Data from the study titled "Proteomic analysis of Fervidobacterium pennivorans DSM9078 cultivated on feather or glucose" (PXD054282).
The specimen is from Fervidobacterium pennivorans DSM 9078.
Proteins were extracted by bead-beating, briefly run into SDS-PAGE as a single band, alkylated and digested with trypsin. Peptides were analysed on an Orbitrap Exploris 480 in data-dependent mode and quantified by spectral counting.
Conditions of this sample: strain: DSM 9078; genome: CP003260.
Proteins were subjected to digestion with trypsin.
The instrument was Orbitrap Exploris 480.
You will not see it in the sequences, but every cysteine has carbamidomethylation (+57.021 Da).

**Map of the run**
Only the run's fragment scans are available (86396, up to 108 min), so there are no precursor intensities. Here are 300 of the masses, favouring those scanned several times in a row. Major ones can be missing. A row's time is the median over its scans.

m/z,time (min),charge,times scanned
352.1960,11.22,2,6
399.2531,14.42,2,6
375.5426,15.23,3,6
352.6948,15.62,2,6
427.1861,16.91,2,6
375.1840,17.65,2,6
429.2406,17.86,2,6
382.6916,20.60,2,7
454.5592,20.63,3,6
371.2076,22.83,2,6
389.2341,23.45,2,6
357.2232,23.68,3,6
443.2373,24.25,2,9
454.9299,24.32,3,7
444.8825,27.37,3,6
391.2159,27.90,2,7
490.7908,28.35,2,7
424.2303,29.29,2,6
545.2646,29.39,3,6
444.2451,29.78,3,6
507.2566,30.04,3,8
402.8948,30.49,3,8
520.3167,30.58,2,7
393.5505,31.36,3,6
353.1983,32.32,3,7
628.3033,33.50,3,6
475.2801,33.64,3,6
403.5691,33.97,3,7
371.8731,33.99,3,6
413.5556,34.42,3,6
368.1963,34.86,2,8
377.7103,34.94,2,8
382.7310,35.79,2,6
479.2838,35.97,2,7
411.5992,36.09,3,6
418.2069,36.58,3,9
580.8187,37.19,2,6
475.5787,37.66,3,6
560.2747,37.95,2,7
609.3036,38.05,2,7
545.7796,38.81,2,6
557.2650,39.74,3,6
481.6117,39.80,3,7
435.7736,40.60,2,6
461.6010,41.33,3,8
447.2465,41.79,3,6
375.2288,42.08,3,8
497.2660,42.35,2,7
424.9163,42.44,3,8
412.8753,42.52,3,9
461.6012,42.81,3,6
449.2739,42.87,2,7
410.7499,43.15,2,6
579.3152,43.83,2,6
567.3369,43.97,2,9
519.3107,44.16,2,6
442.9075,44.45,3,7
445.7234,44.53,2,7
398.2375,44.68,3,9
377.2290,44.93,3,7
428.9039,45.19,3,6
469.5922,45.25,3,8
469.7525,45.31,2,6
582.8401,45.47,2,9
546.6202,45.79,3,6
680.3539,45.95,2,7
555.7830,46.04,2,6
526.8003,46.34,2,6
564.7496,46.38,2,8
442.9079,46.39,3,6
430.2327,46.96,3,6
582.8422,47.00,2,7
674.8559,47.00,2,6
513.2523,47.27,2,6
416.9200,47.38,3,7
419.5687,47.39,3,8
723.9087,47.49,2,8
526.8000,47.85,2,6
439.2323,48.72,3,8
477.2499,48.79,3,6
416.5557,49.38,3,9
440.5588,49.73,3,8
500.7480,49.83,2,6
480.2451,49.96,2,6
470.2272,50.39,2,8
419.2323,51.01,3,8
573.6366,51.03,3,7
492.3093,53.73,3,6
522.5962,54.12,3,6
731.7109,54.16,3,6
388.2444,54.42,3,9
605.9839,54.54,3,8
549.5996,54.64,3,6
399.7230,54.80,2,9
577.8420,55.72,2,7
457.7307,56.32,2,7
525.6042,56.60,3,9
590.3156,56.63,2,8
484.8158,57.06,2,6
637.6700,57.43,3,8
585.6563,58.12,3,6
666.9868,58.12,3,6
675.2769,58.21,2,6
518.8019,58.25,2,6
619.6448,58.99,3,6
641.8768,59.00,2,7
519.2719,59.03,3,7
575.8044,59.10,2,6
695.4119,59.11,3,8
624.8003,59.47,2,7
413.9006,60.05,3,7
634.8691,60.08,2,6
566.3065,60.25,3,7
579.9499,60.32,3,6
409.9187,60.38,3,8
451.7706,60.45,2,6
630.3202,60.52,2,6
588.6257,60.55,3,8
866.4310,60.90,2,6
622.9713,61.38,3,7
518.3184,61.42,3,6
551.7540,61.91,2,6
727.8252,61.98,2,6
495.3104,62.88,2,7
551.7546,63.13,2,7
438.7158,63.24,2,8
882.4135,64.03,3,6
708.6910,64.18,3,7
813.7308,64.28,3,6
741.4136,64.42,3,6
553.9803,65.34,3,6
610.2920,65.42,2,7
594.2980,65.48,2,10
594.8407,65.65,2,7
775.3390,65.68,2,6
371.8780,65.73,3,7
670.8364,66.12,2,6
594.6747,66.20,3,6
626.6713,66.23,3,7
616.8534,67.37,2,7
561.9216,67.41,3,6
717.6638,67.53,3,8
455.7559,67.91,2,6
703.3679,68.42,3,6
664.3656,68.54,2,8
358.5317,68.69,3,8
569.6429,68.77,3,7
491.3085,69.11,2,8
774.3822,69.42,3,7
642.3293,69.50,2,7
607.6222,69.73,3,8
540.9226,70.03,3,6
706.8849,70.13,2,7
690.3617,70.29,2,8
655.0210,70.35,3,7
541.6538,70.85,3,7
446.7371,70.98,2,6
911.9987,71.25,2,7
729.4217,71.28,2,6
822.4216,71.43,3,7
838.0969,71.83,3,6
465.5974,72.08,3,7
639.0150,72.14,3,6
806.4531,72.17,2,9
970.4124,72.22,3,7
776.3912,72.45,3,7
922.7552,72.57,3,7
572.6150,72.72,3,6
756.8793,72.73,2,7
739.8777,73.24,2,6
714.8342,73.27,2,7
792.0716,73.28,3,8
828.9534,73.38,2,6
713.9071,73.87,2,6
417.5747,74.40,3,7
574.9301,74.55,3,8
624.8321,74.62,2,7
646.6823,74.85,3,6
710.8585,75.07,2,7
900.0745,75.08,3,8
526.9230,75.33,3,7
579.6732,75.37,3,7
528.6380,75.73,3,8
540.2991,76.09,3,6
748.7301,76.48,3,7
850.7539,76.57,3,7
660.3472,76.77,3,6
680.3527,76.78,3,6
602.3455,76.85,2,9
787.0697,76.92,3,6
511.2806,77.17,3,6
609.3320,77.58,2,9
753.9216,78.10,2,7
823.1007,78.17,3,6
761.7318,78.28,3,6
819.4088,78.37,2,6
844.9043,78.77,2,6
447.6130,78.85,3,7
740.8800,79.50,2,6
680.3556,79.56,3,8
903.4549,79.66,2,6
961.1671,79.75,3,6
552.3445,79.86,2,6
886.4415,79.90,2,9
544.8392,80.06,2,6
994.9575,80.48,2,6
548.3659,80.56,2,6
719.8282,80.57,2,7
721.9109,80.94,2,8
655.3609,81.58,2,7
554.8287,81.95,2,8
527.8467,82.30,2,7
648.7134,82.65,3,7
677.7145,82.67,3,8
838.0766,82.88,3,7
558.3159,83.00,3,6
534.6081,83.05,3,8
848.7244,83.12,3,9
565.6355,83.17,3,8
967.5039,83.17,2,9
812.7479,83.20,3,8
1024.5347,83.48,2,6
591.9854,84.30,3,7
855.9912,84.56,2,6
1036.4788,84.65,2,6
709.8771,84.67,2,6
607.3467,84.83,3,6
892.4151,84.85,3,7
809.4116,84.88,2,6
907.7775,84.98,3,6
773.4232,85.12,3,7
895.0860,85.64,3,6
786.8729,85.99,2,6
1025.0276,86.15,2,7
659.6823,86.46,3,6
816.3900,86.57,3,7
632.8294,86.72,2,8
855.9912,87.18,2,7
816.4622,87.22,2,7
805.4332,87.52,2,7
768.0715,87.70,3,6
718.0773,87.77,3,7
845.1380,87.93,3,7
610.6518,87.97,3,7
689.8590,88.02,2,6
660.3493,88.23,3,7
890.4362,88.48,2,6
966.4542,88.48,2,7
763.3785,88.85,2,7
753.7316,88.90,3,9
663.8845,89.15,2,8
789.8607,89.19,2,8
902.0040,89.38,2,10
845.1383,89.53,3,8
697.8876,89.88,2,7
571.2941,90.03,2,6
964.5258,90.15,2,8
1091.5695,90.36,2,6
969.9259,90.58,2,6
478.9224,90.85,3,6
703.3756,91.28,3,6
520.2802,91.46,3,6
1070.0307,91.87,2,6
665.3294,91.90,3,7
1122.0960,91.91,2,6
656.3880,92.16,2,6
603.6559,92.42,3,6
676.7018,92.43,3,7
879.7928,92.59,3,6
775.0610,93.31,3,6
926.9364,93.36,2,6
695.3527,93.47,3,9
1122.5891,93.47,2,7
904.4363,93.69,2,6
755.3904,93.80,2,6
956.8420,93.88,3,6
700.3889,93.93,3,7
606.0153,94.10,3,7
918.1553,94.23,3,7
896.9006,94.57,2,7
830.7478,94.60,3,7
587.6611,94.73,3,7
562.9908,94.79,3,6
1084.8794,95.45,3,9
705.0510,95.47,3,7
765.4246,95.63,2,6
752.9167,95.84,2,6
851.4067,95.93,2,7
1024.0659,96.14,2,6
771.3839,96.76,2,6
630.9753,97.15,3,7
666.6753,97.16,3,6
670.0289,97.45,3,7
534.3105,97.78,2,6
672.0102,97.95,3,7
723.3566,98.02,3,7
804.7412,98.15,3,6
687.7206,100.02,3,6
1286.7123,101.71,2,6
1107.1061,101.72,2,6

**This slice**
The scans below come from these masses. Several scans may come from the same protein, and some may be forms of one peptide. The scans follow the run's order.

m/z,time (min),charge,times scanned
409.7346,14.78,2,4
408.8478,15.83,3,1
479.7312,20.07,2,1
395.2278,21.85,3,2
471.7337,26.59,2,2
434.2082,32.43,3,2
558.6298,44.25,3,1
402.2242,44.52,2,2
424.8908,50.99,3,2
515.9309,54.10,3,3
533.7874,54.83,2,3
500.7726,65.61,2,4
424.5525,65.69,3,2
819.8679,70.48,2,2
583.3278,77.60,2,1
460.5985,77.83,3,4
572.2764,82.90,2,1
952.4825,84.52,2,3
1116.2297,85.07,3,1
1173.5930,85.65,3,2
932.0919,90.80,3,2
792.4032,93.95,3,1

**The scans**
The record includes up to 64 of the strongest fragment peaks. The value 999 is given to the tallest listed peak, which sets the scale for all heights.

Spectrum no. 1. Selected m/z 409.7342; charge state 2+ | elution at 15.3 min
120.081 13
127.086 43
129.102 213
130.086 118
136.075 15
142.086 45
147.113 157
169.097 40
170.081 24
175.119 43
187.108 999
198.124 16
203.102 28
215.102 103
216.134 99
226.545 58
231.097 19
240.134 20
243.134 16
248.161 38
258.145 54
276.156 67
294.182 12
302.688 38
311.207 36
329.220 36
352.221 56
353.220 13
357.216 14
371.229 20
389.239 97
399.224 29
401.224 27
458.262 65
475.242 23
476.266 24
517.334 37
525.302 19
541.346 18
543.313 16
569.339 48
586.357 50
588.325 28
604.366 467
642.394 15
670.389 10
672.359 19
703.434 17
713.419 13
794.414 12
What each peak is:
147.113 → y1
276.156 → y2
389.239 → y3
517.334 → y4
604.366 → y5
302.688 → y5^2
703.434 → y6
352.221 → y6^2
215.102 → b2
543.313 → b5
672.359 → b6
129.102 → y1-H2O
130.086 → y1-NH3
258.145 → y2-H2O
371.229 → y3-H2O
586.357 → y5-H2O
525.302 → b5-H2O
187.108 → a2
401.224 → parent-NH3^2
198.124 → int SK-H2O
216.134 → int SK
243.134 → int LE
311.207 → int SKL-H2O
329.220 → int SKL
458.262 → int SKLE
Possible identities:
* DVSKLEK 0.99
From: Asparagine--tRNA ligase (asnS, H9UDQ9)

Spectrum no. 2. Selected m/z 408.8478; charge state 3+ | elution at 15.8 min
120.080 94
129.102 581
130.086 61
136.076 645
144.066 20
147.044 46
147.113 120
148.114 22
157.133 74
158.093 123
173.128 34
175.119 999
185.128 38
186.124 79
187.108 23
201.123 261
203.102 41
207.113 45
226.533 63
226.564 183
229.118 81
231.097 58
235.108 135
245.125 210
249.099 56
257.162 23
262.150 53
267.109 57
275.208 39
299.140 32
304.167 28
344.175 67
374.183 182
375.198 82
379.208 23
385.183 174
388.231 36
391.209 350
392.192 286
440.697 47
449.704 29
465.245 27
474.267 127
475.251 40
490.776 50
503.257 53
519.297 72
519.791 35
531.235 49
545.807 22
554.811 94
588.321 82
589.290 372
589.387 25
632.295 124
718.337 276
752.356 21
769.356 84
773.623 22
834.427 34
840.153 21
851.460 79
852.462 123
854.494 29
What each peak is:
175.119 → y1
388.231 → y3
503.257 → y4
632.295 → y5
769.356 → y6
385.183 → y6^2
449.704 → y7^2
531.235 → y8^2
158.093 → y1-NH3
257.162 → y2-NH3
440.697 → y7-H2O^2
299.140 → a2
136.076 → Y immonium
Possible identities:
* YYEHEDNVR 0.99
From: Asparagine--tRNA ligase (asnS, H9UDQ9)

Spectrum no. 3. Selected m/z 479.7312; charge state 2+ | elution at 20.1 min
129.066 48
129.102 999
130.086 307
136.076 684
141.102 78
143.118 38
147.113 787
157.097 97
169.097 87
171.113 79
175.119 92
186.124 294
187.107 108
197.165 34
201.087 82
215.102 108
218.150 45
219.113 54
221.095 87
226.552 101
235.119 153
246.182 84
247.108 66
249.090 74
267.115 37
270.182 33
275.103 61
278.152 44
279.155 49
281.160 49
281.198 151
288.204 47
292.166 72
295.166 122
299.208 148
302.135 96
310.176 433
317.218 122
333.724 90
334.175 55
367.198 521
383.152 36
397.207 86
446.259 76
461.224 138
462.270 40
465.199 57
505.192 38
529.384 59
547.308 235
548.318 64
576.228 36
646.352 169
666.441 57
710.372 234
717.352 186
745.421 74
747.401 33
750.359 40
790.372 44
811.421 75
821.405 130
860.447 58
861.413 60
What each peak is:
147.113 → y1
246.182 → y2
317.218 → y3
446.259 → y4
547.308 → y5
710.372 → y6
811.421 → y7
249.090 → b2
129.102 → y1-H2O
130.086 → y1-NH3
299.208 → y3-H2O
397.207 → y7-H2O^2
221.095 → a2
302.135 → int TEA
465.199 → int YTEA
136.076 → Y immonium
Possible identities:
* M(ox)TYTEAVK 0.99
From: Asparagine--tRNA ligase (asnS, H9UDQ9)

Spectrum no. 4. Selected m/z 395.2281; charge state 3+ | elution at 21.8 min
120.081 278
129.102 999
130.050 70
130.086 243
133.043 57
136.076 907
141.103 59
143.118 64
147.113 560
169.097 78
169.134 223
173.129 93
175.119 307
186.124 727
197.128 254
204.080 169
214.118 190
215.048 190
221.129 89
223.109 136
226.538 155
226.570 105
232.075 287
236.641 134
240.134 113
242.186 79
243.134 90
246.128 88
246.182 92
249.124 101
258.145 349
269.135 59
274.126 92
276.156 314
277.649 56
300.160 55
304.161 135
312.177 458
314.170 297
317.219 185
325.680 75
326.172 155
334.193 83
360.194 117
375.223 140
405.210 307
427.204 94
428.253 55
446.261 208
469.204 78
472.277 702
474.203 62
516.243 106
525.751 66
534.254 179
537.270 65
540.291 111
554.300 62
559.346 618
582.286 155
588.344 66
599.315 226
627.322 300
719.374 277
What each peak is:
147.113 → y1
276.156 → y2
375.223 → y3
472.277 → y4
236.641 → y4^2
242.186 → b2
599.315 → b5
300.160 → b5^2
129.102 → y1-H2O
130.086 → y1-NH3
258.145 → y2-H2O
582.286 → b5-NH3
326.172 → int PVE
Possible identities:
* LKENNLPVEK 0.95
From: Asparagine--tRNA ligase (asnS, H9UDQ9)

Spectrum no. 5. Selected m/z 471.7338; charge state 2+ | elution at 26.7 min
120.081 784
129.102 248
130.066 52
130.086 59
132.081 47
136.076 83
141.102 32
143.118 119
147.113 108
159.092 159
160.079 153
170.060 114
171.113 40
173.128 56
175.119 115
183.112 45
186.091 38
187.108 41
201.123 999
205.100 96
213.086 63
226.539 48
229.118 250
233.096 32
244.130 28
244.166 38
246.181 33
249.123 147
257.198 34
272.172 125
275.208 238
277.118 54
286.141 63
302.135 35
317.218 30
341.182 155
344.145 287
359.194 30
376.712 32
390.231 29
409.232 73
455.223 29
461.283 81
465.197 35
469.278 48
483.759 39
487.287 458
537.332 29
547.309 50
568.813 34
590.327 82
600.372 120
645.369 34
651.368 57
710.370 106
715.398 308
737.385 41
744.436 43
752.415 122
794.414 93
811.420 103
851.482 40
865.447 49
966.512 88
Compared with scan 3, this peptide measures about 15.99 Da lighter. Recurring here: scan 3's y1, y2, y3, y5, y6 and y7. Moved by the same mass: that scan's b2 to 233.096.
What each peak is:
147.113 → y1
246.181 → y2
317.218 → y3
547.309 → y5
710.370 → y6
811.420 → y7
233.096 → b2
129.102 → y1-H2O
130.086 → y1-NH3
205.100 → a2
136.076 → Y immonium
Possible identities:
* MTYTEAVK 0.90
From: Asparagine--tRNA ligase (asnS, H9UDQ9)
Likely interfering peptide: DLDIPDKK, 2+, precursor 472.26. Ions: b2 229.118, y2 275.208, b3 344.145, y3 390.231, y4 487.287, y5 600.372, y6 715.398

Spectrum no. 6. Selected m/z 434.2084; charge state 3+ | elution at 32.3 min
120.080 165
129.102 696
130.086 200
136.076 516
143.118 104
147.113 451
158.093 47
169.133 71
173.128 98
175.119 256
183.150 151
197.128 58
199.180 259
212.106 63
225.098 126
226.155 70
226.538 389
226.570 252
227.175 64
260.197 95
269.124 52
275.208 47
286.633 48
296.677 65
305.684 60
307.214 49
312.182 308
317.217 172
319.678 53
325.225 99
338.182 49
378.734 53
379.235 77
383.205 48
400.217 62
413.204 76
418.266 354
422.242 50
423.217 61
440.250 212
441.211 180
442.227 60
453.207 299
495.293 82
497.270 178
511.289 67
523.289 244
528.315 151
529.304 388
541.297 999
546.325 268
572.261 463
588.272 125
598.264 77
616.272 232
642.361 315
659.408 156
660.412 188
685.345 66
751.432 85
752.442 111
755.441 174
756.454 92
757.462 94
What each peak is:
175.119 → y1
312.182 → y2
572.261 → y4
286.633 → y4^2
685.345 → y5
225.098 → b2
338.182 → b3
453.207 → b4
616.272 → b5
158.093 → y1-NH3
212.106 → y3-H2O^2
598.264 → b5-H2O
136.076 → Y immonium
Possible identities:
* HSIDYLMEHR 0.99
From: Asparagine--tRNA ligase (asnS, H9UDQ9)

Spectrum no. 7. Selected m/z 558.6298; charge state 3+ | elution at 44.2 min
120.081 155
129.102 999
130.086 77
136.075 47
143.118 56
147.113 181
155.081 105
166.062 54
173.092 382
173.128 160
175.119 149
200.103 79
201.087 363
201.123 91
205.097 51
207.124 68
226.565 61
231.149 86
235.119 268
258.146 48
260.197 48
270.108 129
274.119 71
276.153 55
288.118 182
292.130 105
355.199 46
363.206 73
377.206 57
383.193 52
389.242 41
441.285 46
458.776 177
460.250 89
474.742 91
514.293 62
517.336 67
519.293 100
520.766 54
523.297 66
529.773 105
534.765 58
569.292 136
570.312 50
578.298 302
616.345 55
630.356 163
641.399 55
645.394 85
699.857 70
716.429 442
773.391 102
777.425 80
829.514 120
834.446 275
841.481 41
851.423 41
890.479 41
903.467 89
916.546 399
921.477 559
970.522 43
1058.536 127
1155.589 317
What each peak is:
175.119 → y1
460.250 → y4
630.356 → y6
777.425 → y7
834.446 → y8
921.477 → y9
1058.536 → y10
529.773 → y10^2
1155.589 → y11
578.298 → y11^2
699.857 → y14^2
773.391 → y15^2
519.293 → b5
616.345 → b6
377.206 → b7^2
903.467 → y9-H2O
520.766 → y10-H2O^2
569.292 → y11-H2O^2
274.119 → int FGS-H2O
292.130 → int FGS
120.081 → F immonium
Possible identities:
* KFGSVPHSGFGLGVER 0.99
From: Asparagine--tRNA ligase (asnS, H9UDQ9)

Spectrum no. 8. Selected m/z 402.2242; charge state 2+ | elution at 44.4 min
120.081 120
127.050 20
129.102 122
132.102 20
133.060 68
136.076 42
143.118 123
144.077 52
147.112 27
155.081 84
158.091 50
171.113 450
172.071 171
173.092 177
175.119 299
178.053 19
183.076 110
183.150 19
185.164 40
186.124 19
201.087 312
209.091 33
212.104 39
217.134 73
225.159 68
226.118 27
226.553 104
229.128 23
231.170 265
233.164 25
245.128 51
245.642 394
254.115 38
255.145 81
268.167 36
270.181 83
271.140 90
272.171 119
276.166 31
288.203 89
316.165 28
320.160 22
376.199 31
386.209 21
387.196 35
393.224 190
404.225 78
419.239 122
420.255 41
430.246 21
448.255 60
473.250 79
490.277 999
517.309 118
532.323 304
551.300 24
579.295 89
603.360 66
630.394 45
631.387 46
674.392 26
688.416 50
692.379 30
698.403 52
What each peak is:
175.119 → y1
393.224 → y3
490.277 → y4
245.642 → y4^2
603.360 → y5
674.392 → y6
201.087 → b2
158.091 → y1-NH3
229.128 → y2-NH3
376.199 → y3-NH3
473.250 → y4-NH3
183.076 → b2-H2O
173.092 → a2
217.134 → int PF-CO
245.128 → int PF
316.165 → int PFA
120.081 → F immonium
Possible identities:
* EAIPFAR 0.99
From: Asparagine--tRNA ligase (asnS, H9UDQ9)
Likely interfering peptide: NGVLFPR, 2+, precursor 401.73. Ions: b2 172.071, b3 271.140, y2 272.171, y3 419.239, y4 532.323, y5 631.387, y6 688.416

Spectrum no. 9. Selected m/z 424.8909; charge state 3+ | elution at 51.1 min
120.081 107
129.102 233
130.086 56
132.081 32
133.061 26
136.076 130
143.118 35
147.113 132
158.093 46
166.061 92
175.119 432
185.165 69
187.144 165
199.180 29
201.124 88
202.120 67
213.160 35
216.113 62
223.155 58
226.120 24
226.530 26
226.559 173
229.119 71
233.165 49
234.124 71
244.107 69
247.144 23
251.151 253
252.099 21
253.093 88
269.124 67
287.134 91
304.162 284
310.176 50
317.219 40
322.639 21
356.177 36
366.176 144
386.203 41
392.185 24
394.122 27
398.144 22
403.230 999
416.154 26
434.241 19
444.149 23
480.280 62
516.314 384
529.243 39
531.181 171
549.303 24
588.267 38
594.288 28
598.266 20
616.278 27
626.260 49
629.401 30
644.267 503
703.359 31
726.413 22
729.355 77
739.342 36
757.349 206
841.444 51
What each peak is:
175.119 → y1
304.162 → y2
403.230 → y3
202.120 → y3^2
516.314 → y4
629.401 → y5
251.151 → b2
366.176 → b3
529.243 → b4
644.267 → b5
322.639 → b5^2
757.349 → b6
158.093 → y1-NH3
287.134 → y2-NH3
386.203 → y3-NH3
726.413 → y6-H2O
626.260 → b5-H2O
739.342 → b6-H2O
223.155 → a2
729.355 → a6
185.165 → int LV-CO
201.124 → int DL-CO
213.160 → int LV
229.119 → int DL
253.093 → int HD
394.122 → int DYD
416.154 → int HDY
531.181 → int HDYD
136.076 → Y immonium
Possible identities:
* IHDYDLLVER 0.99
From: Asparagine--tRNA ligase (asnS, H9UDQ9)

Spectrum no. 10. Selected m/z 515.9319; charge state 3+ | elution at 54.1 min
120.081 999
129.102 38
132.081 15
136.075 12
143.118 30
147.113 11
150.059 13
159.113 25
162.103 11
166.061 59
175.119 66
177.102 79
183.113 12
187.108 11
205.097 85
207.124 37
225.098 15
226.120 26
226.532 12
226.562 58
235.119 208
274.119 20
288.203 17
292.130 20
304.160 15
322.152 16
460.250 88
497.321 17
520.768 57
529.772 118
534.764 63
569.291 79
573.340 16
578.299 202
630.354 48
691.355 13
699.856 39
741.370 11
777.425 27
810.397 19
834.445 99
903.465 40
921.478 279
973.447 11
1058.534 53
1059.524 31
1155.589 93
Relative to scan 7, the neutral mass is about 128.09 Da lighter. Recurring here: that scan's y7, y8, y9, y10, y10^2, y11, y11^2 and y14^2.
What each peak is:
175.119 → y1
304.160 → y2
460.250 → y4
573.340 → y5
630.354 → y6
777.425 → y7
834.445 → y8
921.478 → y9
1058.534 → y10
529.772 → y10^2
1155.589 → y11
578.299 → y11^2
699.856 → y14^2
205.097 → b2
292.130 → b3
973.447 → b10
903.465 → y9-H2O
520.768 → y10-H2O^2
569.291 → y11-H2O^2
274.119 → b3-H2O
534.764 → b11-H2O^2
177.102 → a2
159.113 → int SV-CO
187.108 → int SV
207.124 → int PH-CO
225.098 → int HS
235.119 → int PH
322.152 → int PHS
120.081 → F immonium
Possible identities:
* FGSVPHSGFGLGVER 0.99
From: Asparagine--tRNA ligase (asnS, H9UDQ9)

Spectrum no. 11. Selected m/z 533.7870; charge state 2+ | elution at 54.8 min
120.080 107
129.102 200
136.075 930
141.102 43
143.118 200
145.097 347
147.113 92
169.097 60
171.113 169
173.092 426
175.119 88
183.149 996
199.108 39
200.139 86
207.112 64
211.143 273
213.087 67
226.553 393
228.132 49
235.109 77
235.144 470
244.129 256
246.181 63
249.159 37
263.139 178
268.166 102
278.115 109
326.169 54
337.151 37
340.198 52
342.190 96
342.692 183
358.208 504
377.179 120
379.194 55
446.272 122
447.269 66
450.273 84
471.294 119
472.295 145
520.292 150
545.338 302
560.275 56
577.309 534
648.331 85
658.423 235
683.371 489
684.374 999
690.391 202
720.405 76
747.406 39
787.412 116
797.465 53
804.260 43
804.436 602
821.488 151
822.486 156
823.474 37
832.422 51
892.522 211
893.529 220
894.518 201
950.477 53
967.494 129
What each peak is:
175.119 → y1
520.292 → y4
577.309 → y5
690.391 → y6
804.436 → y7
967.494 → y8
263.139 → b2
377.179 → b3
560.275 → y5-NH3
787.412 → y7-NH3
950.477 → y8-NH3
235.144 → a2
268.166 → int LGP
120.080 → F immonium
136.075 → Y immonium
Possible identities:
* VYNLGPTFR 0.99
From: Asparagine--tRNA ligase (asnS, H9UDQ9)
Likely interfering peptide: TAAYIVAISR, 2+, precursor 532.81. Ions: b2 173.092, b3 244.129, y4 446.272, y5 545.338, y6 658.423, y7 821.488, y8 892.522

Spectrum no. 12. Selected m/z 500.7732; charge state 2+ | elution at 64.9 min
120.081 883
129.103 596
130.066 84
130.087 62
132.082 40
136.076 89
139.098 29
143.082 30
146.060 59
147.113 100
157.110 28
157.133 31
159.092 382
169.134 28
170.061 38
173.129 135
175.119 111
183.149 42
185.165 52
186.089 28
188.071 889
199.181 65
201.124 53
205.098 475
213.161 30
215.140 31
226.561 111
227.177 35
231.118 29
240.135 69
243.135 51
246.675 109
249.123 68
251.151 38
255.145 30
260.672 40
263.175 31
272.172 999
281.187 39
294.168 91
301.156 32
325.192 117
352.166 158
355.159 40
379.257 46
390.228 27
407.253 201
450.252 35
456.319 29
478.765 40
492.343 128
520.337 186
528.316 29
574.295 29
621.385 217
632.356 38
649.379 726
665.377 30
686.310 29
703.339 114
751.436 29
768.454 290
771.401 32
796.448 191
What each peak is:
205.098 → y1
352.166 → y2
294.168 → b2
407.253 → b3
520.337 → b4
260.672 → b4^2
649.379 → b5
325.192 → b5^2
796.448 → b6
390.228 → b3-NH3
632.356 → b5-NH3
379.257 → a3
492.343 → a4
621.385 → a5
768.454 → a6
120.081 → F immonium
159.092 → W immonium
Possible identities:
* RHLIEFW 0.95
From: Asparagine--tRNA ligase (asnS, H9UDQ9)

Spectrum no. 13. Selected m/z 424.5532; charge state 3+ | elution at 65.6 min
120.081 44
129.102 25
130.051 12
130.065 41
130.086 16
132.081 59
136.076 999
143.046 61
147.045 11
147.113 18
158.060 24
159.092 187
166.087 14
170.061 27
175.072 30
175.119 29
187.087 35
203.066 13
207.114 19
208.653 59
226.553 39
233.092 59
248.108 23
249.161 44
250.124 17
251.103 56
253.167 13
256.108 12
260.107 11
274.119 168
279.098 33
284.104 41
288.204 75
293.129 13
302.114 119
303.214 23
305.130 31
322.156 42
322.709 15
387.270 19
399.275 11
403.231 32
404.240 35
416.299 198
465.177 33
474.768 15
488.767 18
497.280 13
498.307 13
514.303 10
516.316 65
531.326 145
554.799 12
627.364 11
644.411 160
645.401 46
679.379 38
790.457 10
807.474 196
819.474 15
What each peak is:
147.113 → y1
303.214 → y2
416.299 → y3
208.653 → y3^2
531.326 → y4
644.411 → y5
322.709 → y5^2
807.474 → y6
404.240 → y6^2
497.280 → y7^2
554.799 → y8^2
279.098 → b2
465.177 → b3
129.102 → y1-H2O
130.086 → y1-NH3
399.275 → y3-NH3
514.303 → y4-NH3
488.767 → y7-NH3^2
251.103 → a2
274.119 → int DW-CO
302.114 → int DW
498.307 → int LDLR
136.076 → Y immonium
159.092 → W immonium
Possible identities:
* YDWYLDLRK 0.99
From: Asparagine--tRNA ligase (asnS, H9UDQ9)

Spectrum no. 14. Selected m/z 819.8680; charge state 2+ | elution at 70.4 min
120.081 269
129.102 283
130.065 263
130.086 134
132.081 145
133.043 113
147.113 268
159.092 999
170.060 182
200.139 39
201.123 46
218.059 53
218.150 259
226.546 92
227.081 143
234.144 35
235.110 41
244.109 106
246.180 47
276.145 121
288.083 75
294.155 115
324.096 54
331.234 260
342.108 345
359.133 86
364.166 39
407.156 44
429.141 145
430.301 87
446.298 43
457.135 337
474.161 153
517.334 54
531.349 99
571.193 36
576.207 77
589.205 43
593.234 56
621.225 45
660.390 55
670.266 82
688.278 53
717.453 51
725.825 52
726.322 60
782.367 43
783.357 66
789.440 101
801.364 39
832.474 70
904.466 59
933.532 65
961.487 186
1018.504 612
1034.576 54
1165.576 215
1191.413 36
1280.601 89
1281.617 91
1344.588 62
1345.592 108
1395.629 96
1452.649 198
What each peak is:
147.113 → y1
218.150 → y2
331.234 → y3
430.301 → y4
531.349 → y5
660.390 → y6
789.440 → y7
904.466 → y8
961.487 → y9
1018.504 → y10
1165.576 → y11
1280.601 → y12
1395.629 → y13
1452.649 → y14
244.109 → b2
359.133 → b3
474.161 → b4
621.225 → b5
129.102 → y1-H2O
130.086 → y1-NH3
200.139 → y2-H2O
201.123 → y2-NH3
1191.413 → b11-H2O
593.234 → a5
288.083 → int GDD
120.081 → F immonium
159.092 → W immonium
Possible identities:
* WGDDFGGDEETVLAK 0.99
From: Asparagine--tRNA ligase (asnS, H9UDQ9)

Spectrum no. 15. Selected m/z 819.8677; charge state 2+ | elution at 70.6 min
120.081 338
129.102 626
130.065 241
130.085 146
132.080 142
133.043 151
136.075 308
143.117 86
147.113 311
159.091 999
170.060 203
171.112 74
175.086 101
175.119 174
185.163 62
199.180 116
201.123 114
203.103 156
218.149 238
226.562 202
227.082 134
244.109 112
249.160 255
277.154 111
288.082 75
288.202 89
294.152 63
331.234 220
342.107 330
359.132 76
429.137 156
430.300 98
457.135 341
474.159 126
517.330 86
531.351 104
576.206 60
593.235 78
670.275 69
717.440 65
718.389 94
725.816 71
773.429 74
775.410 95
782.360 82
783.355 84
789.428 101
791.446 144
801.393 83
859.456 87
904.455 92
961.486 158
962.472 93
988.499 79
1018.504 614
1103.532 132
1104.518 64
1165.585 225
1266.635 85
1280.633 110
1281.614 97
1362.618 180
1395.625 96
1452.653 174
Same precursor as scan 14 and at about the same time. Shared peaks include scan 14's y5, y7, y8, y9, y10, y11, y13 and y14.
What each peak is:
147.113 → y1
218.149 → y2
331.234 → y3
430.300 → y4
531.351 → y5
789.428 → y7
904.455 → y8
961.486 → y9
1018.504 → y10
1165.585 → y11
1395.625 → y13
1452.653 → y14
244.109 → b2
359.132 → b3
474.159 → b4
129.102 → y1-H2O
130.085 → y1-NH3
201.123 → y2-NH3
288.082 → int GDD
120.081 → F immonium
159.091 → W immonium
Possible identities:
* WGDDFGGDEETVLAK 0.99
From: Asparagine--tRNA ligase (asnS, H9UDQ9)

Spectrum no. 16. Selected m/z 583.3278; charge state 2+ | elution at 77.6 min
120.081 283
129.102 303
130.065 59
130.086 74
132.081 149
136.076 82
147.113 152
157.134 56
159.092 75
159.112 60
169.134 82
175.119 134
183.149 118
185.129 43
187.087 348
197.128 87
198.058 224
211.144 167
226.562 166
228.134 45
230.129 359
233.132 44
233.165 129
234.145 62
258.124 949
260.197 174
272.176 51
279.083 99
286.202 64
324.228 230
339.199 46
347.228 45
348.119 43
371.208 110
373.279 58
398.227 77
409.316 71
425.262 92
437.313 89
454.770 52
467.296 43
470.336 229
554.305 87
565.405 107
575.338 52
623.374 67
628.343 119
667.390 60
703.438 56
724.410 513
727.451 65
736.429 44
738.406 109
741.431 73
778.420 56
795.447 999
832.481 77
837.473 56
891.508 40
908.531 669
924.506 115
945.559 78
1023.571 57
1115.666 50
What each peak is:
175.119 → y1
425.262 → y3
554.305 → y4
667.390 → y5
724.410 → y6
795.447 → y7
398.227 → y7^2
908.531 → y8
454.770 → y8^2
258.124 → b2
371.208 → b3
778.420 → y7-NH3
891.508 → y8-NH3
230.129 → a2
157.134 → int IA-CO
185.129 → int IA
159.092 → W immonium
Possible identities:
* AWIAGLEHIR 0.99
From: Asparagine--tRNA ligase (asnS, H9UDQ9)

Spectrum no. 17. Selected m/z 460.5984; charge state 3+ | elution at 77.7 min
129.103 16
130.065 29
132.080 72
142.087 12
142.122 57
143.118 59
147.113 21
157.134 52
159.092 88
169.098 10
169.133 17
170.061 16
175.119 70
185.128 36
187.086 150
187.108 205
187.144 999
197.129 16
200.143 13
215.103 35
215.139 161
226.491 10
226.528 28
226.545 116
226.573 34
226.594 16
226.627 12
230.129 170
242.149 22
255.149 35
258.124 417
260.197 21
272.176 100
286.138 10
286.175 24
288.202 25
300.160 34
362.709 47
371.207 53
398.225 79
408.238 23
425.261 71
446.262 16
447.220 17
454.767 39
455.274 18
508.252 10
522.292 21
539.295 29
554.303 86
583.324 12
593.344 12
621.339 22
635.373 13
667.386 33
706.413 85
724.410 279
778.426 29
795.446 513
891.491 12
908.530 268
Against scan 16, the neutral mass is about 214.13 Da heavier. Recurring here: that scan's y3, y4, y5, y6, y7, y7^2, y8 and y8^2.
What each peak is:
175.119 → y1
288.202 → y2
425.261 → y3
554.303 → y4
667.386 → y5
724.410 → y6
362.709 → y6^2
795.446 → y7
398.225 → y7^2
908.530 → y8
454.767 → y8^2
583.324 → y10^2
215.139 → b2
286.175 → b3
408.238 → y3-NH3
778.426 → y7-NH3
539.295 → y9-NH3^2
197.129 → b2-H2O
187.144 → a2
157.134 → int IA-CO
185.128 → int IA
230.129 → int AW-CO
242.149 → int IAG
258.124 → int AW
371.207 → int IAW
159.092 → W immonium
Possible identities:
* TIAWIAGLEHIR 0.99
From: Asparagine--tRNA ligase (asnS, H9UDQ9)
Likely interfering peptide: DVAIDFLK, 2+, precursor 460.76. Ions: y1 147.113, b2 215.103, y2 260.197, b3 286.138, y4 522.292, y5 635.373, y6 706.413

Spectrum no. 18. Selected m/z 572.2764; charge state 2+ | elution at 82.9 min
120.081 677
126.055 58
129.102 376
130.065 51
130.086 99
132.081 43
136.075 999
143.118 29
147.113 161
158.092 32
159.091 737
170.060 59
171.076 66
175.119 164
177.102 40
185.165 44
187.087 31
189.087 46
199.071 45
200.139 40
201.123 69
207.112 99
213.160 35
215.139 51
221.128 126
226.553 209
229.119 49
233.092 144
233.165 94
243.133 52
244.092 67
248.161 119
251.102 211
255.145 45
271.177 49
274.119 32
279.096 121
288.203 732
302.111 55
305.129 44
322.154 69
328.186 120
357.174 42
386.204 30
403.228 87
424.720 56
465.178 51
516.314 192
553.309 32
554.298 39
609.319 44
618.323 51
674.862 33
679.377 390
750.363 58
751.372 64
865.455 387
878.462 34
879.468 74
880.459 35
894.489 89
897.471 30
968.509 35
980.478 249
Relative to scan 13, this peptide measures about 128.10 Da lighter. Recurring here: that scan's b2 and b3. Moved by the same mass: scan 13's y2 to 175.119 (y1 here), y3 to 288.203 (y2 here), y4 to 403.228 (y3 here), y5 to 516.314 (y4 here), y6 to 679.377 (y5 here).
What each peak is:
175.119 → y1
288.203 → y2
403.228 → y3
516.314 → y4
679.377 → y5
865.455 → y6
980.478 → y7
279.096 → b2
465.178 → b3
158.092 → y1-NH3
271.177 → y2-NH3
386.204 → y3-NH3
424.720 → y6-NH3^2
251.102 → a2
201.123 → int LD-CO
229.119 → int LD
274.119 → int DW-CO
302.111 → int DW
136.075 → Y immonium
159.091 → W immonium
Possible identities:
* YDWYLDLR 0.99
From: Asparagine--tRNA ligase (asnS, H9UDQ9)

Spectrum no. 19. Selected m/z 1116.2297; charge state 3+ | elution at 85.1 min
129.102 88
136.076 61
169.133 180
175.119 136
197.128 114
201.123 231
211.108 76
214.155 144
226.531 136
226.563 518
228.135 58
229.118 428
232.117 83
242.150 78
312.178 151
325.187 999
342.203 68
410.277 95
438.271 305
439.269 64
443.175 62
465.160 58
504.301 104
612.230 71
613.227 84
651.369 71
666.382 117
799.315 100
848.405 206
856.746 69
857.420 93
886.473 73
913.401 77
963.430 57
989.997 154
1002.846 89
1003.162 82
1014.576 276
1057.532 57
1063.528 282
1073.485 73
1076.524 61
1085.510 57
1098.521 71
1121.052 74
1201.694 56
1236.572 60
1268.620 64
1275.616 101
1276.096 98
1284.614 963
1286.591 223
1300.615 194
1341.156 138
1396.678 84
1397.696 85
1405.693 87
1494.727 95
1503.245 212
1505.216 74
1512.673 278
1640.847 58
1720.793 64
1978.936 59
What each peak is:
175.119 → y1
312.178 → y2
848.405 → y6
963.430 → y7
1076.524 → y8
1300.615 → y10
989.997 → y16^2
1063.528 → y17^2
1121.052 → y18^2
1284.614 → y21^2
1341.156 → y22^2
1503.245 → y25^2
229.118 → b2
342.203 → b3
666.382 → b6
1275.616 → y21-H2O^2
1276.096 → y21-NH3^2
1396.678 → y23-NH3^2
1494.727 → y25-NH3^2
211.108 → b2-H2O
201.123 → a2
169.133 → int PV-CO
197.128 → int PV
214.155 → int QI-CO
228.135 → int VQ
242.150 → int QI
325.187 → int PVQ
438.271 → int IPVQ
443.175 → int PTED
136.076 → Y immonium
Possible identities:
* EVIPVQIPTEDFPIQKPDHSIDYLMEHR 0.99
From: Asparagine--tRNA ligase (asnS, H9UDQ9)

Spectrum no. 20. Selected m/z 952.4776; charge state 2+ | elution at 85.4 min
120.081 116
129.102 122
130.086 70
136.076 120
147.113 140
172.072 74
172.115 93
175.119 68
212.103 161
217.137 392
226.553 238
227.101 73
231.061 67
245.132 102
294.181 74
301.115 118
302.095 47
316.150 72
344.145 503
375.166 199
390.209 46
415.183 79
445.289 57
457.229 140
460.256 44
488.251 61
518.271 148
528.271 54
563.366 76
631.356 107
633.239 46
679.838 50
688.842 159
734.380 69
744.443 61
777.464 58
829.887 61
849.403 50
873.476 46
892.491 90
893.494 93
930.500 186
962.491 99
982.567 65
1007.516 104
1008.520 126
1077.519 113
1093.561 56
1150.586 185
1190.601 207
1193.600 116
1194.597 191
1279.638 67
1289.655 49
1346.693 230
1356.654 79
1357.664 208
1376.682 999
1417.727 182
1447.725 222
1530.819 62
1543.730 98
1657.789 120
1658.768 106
What each peak is:
175.119 → y1
390.209 → y3
518.271 → y5
631.356 → y6
744.443 → y7
873.476 → y8
930.500 → y9
1093.561 → y10
1150.586 → y11
1279.638 → y12
1376.682 → y13
688.842 → y13^2
1447.725 → y14
231.061 → b2
344.145 → b3
457.229 → b4
528.271 → b5
679.838 → y13-H2O^2
316.150 → a3
227.101 → int PE
136.076 → Y immonium
Possible identities:
* DDLLAPEGYGEIIGASQR 0.99
From: Asparagine--tRNA ligase (asnS, H9UDQ9)

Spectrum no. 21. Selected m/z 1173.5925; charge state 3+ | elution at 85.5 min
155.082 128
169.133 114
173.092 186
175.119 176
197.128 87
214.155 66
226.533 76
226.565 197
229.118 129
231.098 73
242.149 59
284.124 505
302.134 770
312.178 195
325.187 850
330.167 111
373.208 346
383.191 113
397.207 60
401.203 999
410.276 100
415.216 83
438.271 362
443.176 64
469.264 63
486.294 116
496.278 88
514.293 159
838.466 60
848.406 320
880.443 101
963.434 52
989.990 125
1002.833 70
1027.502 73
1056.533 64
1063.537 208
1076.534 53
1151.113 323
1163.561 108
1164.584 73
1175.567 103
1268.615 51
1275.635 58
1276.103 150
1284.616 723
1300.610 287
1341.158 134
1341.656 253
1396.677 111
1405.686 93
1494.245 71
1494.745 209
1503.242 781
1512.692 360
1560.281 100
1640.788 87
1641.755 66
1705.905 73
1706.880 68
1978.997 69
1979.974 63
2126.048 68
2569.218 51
Against scan 19, the neutral mass is about 172.09 Da heavier. The peaks in common include scan 19's y6, y7, y10, y16^2, y17^2, y21^2, y22^2 and y25^2. Moved by the same mass: scan 19's b2 to 401.203 (b4 here), b3 to 514.293 (b5 here), b6 to 838.466 (b8 here).
What each peak is:
175.119 → y1
312.178 → y2
848.406 → y6
963.434 → y7
1163.561 → y9
1300.610 → y10
1512.692 → y12
1640.788 → y13
1978.997 → y16
989.990 → y16^2
2126.048 → y17
1063.537 → y17^2
1284.616 → y21^2
1341.158 → y22^2
1503.242 → y25^2
173.092 → b2
302.134 → b3
401.203 → b4
514.293 → b5
838.466 → b8
1276.103 → y21-NH3^2
1396.677 → y23-NH3^2
1494.245 → y25-H2O^2
1494.745 → y25-NH3^2
155.082 → b2-H2O
284.124 → b3-H2O
383.191 → b4-H2O
496.278 → b5-H2O
373.208 → a4
486.294 → a5
169.133 → int PV-CO
197.128 → int PV
214.155 → int QI-CO
229.118 → int EV
231.098 → int TE
242.149 → int QI
325.187 → int PVQ
330.167 → int TEV
438.271 → int IPVQ
443.176 → int PTED
1341.656 → y22^2 iso1
Possible identities:
* ATEVIPVQIPTEDFPIQKPDHSIDYLMEHR 0.99
From: Asparagine--tRNA ligase (asnS, H9UDQ9)

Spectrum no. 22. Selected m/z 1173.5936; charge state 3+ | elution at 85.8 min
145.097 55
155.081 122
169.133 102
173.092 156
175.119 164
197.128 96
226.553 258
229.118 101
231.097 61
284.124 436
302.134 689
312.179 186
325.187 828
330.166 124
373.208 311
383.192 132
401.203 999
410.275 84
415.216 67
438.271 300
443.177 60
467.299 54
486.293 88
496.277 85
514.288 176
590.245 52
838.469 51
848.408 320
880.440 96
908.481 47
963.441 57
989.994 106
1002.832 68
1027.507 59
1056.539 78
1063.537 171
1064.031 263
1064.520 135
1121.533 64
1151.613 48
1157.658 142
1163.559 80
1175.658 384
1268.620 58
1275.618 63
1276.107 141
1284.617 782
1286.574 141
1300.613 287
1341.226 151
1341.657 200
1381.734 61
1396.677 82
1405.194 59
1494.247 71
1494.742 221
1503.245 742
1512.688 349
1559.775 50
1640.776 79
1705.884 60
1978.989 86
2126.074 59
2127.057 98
Same precursor as scan 21 and at about the same time. The peaks in common include scan 21's y12, y13, y16, y16^2, y17, y17^2, y21^2 and y25^2.
What each peak is:
175.119 → y1
312.179 → y2
848.408 → y6
963.441 → y7
1163.559 → y9
1300.613 → y10
1512.688 → y12
1640.776 → y13
1978.989 → y16
989.994 → y16^2
2126.074 → y17
1063.537 → y17^2
1284.617 → y21^2
1405.194 → y23^2
1503.245 → y25^2
1559.775 → y26^2
173.092 → b2
302.134 → b3
401.203 → b4
514.288 → b5
838.469 → b8
1275.618 → y21-H2O^2
1276.107 → y21-NH3^2
1396.677 → y23-NH3^2
1494.247 → y25-H2O^2
1494.742 → y25-NH3^2
155.081 → b2-H2O
284.124 → b3-H2O
383.192 → b4-H2O
496.277 → b5-H2O
145.097 → a2
373.208 → a4
486.293 → a5
169.133 → int PV-CO
197.128 → int PV
229.118 → int EV
231.097 → int TE
325.187 → int PVQ
330.166 → int TEV
438.271 → int IPVQ
443.177 → int PTED
467.299 → int PIQK
590.245 → int PTEDF
1064.031 → y17^2 iso1
Possible identities:
* ATEVIPVQIPTEDFPIQKPDHSIDYLMEHR 0.99
From: Asparagine--tRNA ligase (asnS, H9UDQ9)

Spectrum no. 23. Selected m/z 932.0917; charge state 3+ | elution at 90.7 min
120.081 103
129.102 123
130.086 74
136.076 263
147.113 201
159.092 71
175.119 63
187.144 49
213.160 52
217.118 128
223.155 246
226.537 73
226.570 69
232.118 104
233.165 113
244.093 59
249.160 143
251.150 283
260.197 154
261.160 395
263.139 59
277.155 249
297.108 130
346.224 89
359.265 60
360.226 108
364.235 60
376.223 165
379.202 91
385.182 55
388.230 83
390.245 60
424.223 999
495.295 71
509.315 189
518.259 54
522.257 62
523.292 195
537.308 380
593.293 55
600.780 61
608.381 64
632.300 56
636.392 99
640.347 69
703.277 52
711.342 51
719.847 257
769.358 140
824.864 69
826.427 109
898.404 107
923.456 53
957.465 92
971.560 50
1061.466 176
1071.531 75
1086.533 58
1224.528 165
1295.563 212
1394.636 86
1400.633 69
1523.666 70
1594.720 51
Against scan 2, the neutral mass is about 1569.73 Da heavier. Recurring here: scan 2's y1, y3, y5, y6 and y6^2.
What each peak is:
175.119 → y1
388.230 → y3
632.300 → y5
769.358 → y6
385.182 → y6^2
898.404 → y7
1061.466 → y8
1224.528 → y9
1295.563 → y10
1394.636 → y11
1523.666 → y12
1594.720 → y13
251.150 → b2
364.235 → b3
640.347 → b5
826.427 → b6
957.465 → b7
600.780 → b9^2
1400.633 → b11
346.224 → b3-H2O
223.155 → a2
120.081 → F immonium
136.076 → Y immonium
159.092 → W immonium
Possible identities:
* HLIEFWMNEAEVAYYEHEDNVR 0.99
From: Asparagine--tRNA ligase (asnS, H9UDQ9)

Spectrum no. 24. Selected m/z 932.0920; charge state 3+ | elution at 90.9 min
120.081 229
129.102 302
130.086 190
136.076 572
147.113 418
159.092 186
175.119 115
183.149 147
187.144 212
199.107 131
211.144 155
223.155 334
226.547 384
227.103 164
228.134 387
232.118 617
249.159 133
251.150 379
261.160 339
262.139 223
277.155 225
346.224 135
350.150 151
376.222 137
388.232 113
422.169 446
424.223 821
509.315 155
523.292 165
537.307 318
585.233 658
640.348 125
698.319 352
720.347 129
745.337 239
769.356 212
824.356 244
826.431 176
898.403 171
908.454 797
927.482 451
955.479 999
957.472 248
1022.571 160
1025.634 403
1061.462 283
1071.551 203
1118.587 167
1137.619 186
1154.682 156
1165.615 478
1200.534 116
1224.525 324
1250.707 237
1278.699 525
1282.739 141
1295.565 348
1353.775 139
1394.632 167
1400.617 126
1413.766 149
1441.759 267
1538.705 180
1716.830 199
Same precursor as scan 23 and at about the same time. The peaks in common include scan 23's y1, y3, y6, y7, y8, y9, y10 and y11.
What each peak is:
175.119 → y1
388.232 → y3
769.356 → y6
898.403 → y7
1061.462 → y8
1224.525 → y9
1295.565 → y10
1394.632 → y11
251.150 → b2
640.348 → b5
826.431 → b6
957.472 → b7
1200.534 → b9
1400.617 → b11
346.224 → b3-H2O
223.155 → a2
120.081 → F immonium
136.076 → Y immonium
159.092 → W immonium
Possible identities:
* HLIEFWMNEAEVAYYEHEDNVR 0.99
From: Asparagine--tRNA ligase (asnS, H9UDQ9)

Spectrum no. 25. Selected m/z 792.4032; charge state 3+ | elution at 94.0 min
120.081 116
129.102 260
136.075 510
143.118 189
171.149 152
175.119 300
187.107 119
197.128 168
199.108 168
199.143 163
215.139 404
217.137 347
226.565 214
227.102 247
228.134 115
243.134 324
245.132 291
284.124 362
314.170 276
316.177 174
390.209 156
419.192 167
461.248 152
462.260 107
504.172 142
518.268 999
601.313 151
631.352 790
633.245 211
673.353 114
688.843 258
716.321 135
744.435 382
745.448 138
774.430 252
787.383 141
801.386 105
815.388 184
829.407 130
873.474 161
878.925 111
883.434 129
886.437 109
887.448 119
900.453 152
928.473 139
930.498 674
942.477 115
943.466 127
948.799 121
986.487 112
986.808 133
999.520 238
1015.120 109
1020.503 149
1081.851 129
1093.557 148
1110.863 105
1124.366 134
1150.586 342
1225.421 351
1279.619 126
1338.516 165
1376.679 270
Relative to scan 20, the neutral mass is about 471.25 Da heavier. Recurring here: scan 20's y7, y8, y9, y10, y11, y12, y13 and y13^2. Moved by the same mass: that scan's b3 to 815.388 (b7 here), b4 to 928.473 (b8 here), b5 to 999.520 (b9 here).
What each peak is:
175.119 → y1
390.209 → y3
461.248 → y4
518.268 → y5
631.352 → y6
316.177 → y6^2
744.435 → y7
873.474 → y8
930.498 → y9
1093.557 → y10
1150.586 → y11
1279.619 → y12
1376.679 → y13
688.843 → y13^2
199.143 → b2
815.388 → b7
928.473 → b8
999.520 → b9
886.437 → y17-NH3^2
943.466 → y18-H2O^2
171.149 → a2
199.108 → int PE-CO
215.139 → int EI-CO
227.102 → int PE
243.134 → int EI
284.124 → int PEG
504.172 → int LCDD
136.075 → Y immonium
Possible identities:
* VVLCDDLLAPEGYGEIIGASQR 0.99
From: Asparagine--tRNA ligase (asnS, H9UDQ9)

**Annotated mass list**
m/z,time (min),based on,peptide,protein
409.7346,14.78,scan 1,DVSKLEK,asnS
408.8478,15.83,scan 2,YYEHEDNVR,asnS
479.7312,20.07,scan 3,M(ox)TYTEAVK,asnS
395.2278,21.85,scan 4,LKENNLPVEK,asnS
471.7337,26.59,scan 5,MTYTEAVK,asnS
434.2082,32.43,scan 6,HSIDYLMEHR,asnS
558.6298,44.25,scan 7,KFGSVPHSGFGLGVER,asnS
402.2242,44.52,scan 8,EAIPFAR,asnS
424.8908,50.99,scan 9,IHDYDLLVER,asnS
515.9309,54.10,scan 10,FGSVPHSGFGLGVER,asnS
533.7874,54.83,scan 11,VYNLGPTFR,asnS
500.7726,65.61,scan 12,RHLIEFW,asnS
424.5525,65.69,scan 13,YDWYLDLRK,asnS
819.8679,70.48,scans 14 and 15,WGDDFGGDEETVLAK,asnS
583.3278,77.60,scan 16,AWIAGLEHIR,asnS
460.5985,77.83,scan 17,TIAWIAGLEHIR,asnS
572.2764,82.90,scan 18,YDWYLDLR,asnS
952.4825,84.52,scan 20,DDLLAPEGYGEIIGASQR,asnS
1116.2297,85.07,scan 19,EVIPVQIPTEDFPIQKPDHSIDYLMEHR,asnS
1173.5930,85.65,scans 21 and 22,ATEVIPVQIPTEDFPIQKPDHSIDYLMEHR,asnS
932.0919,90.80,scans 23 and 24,HLIEFWMNEAEVAYYEHEDNVR,asnS
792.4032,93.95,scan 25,VVLCDDLLAPEGYGEIIGASQR,asnS

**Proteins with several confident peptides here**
- Scans 1, 2, 3, 4, 5, 6, 7, 8, 9, 10, 11, 12, 13, 14, 15, 16, 17, 18, 19, 20, 21, 22, 23, 24 and 25: 21 peptides of Asparagine--tRNA ligase (asnS, H9UDQ9). These scans cover residues 91-120, 202-210, 218-240, 267-273, 281-288, 299-313 and 342-426 of its 433 residues.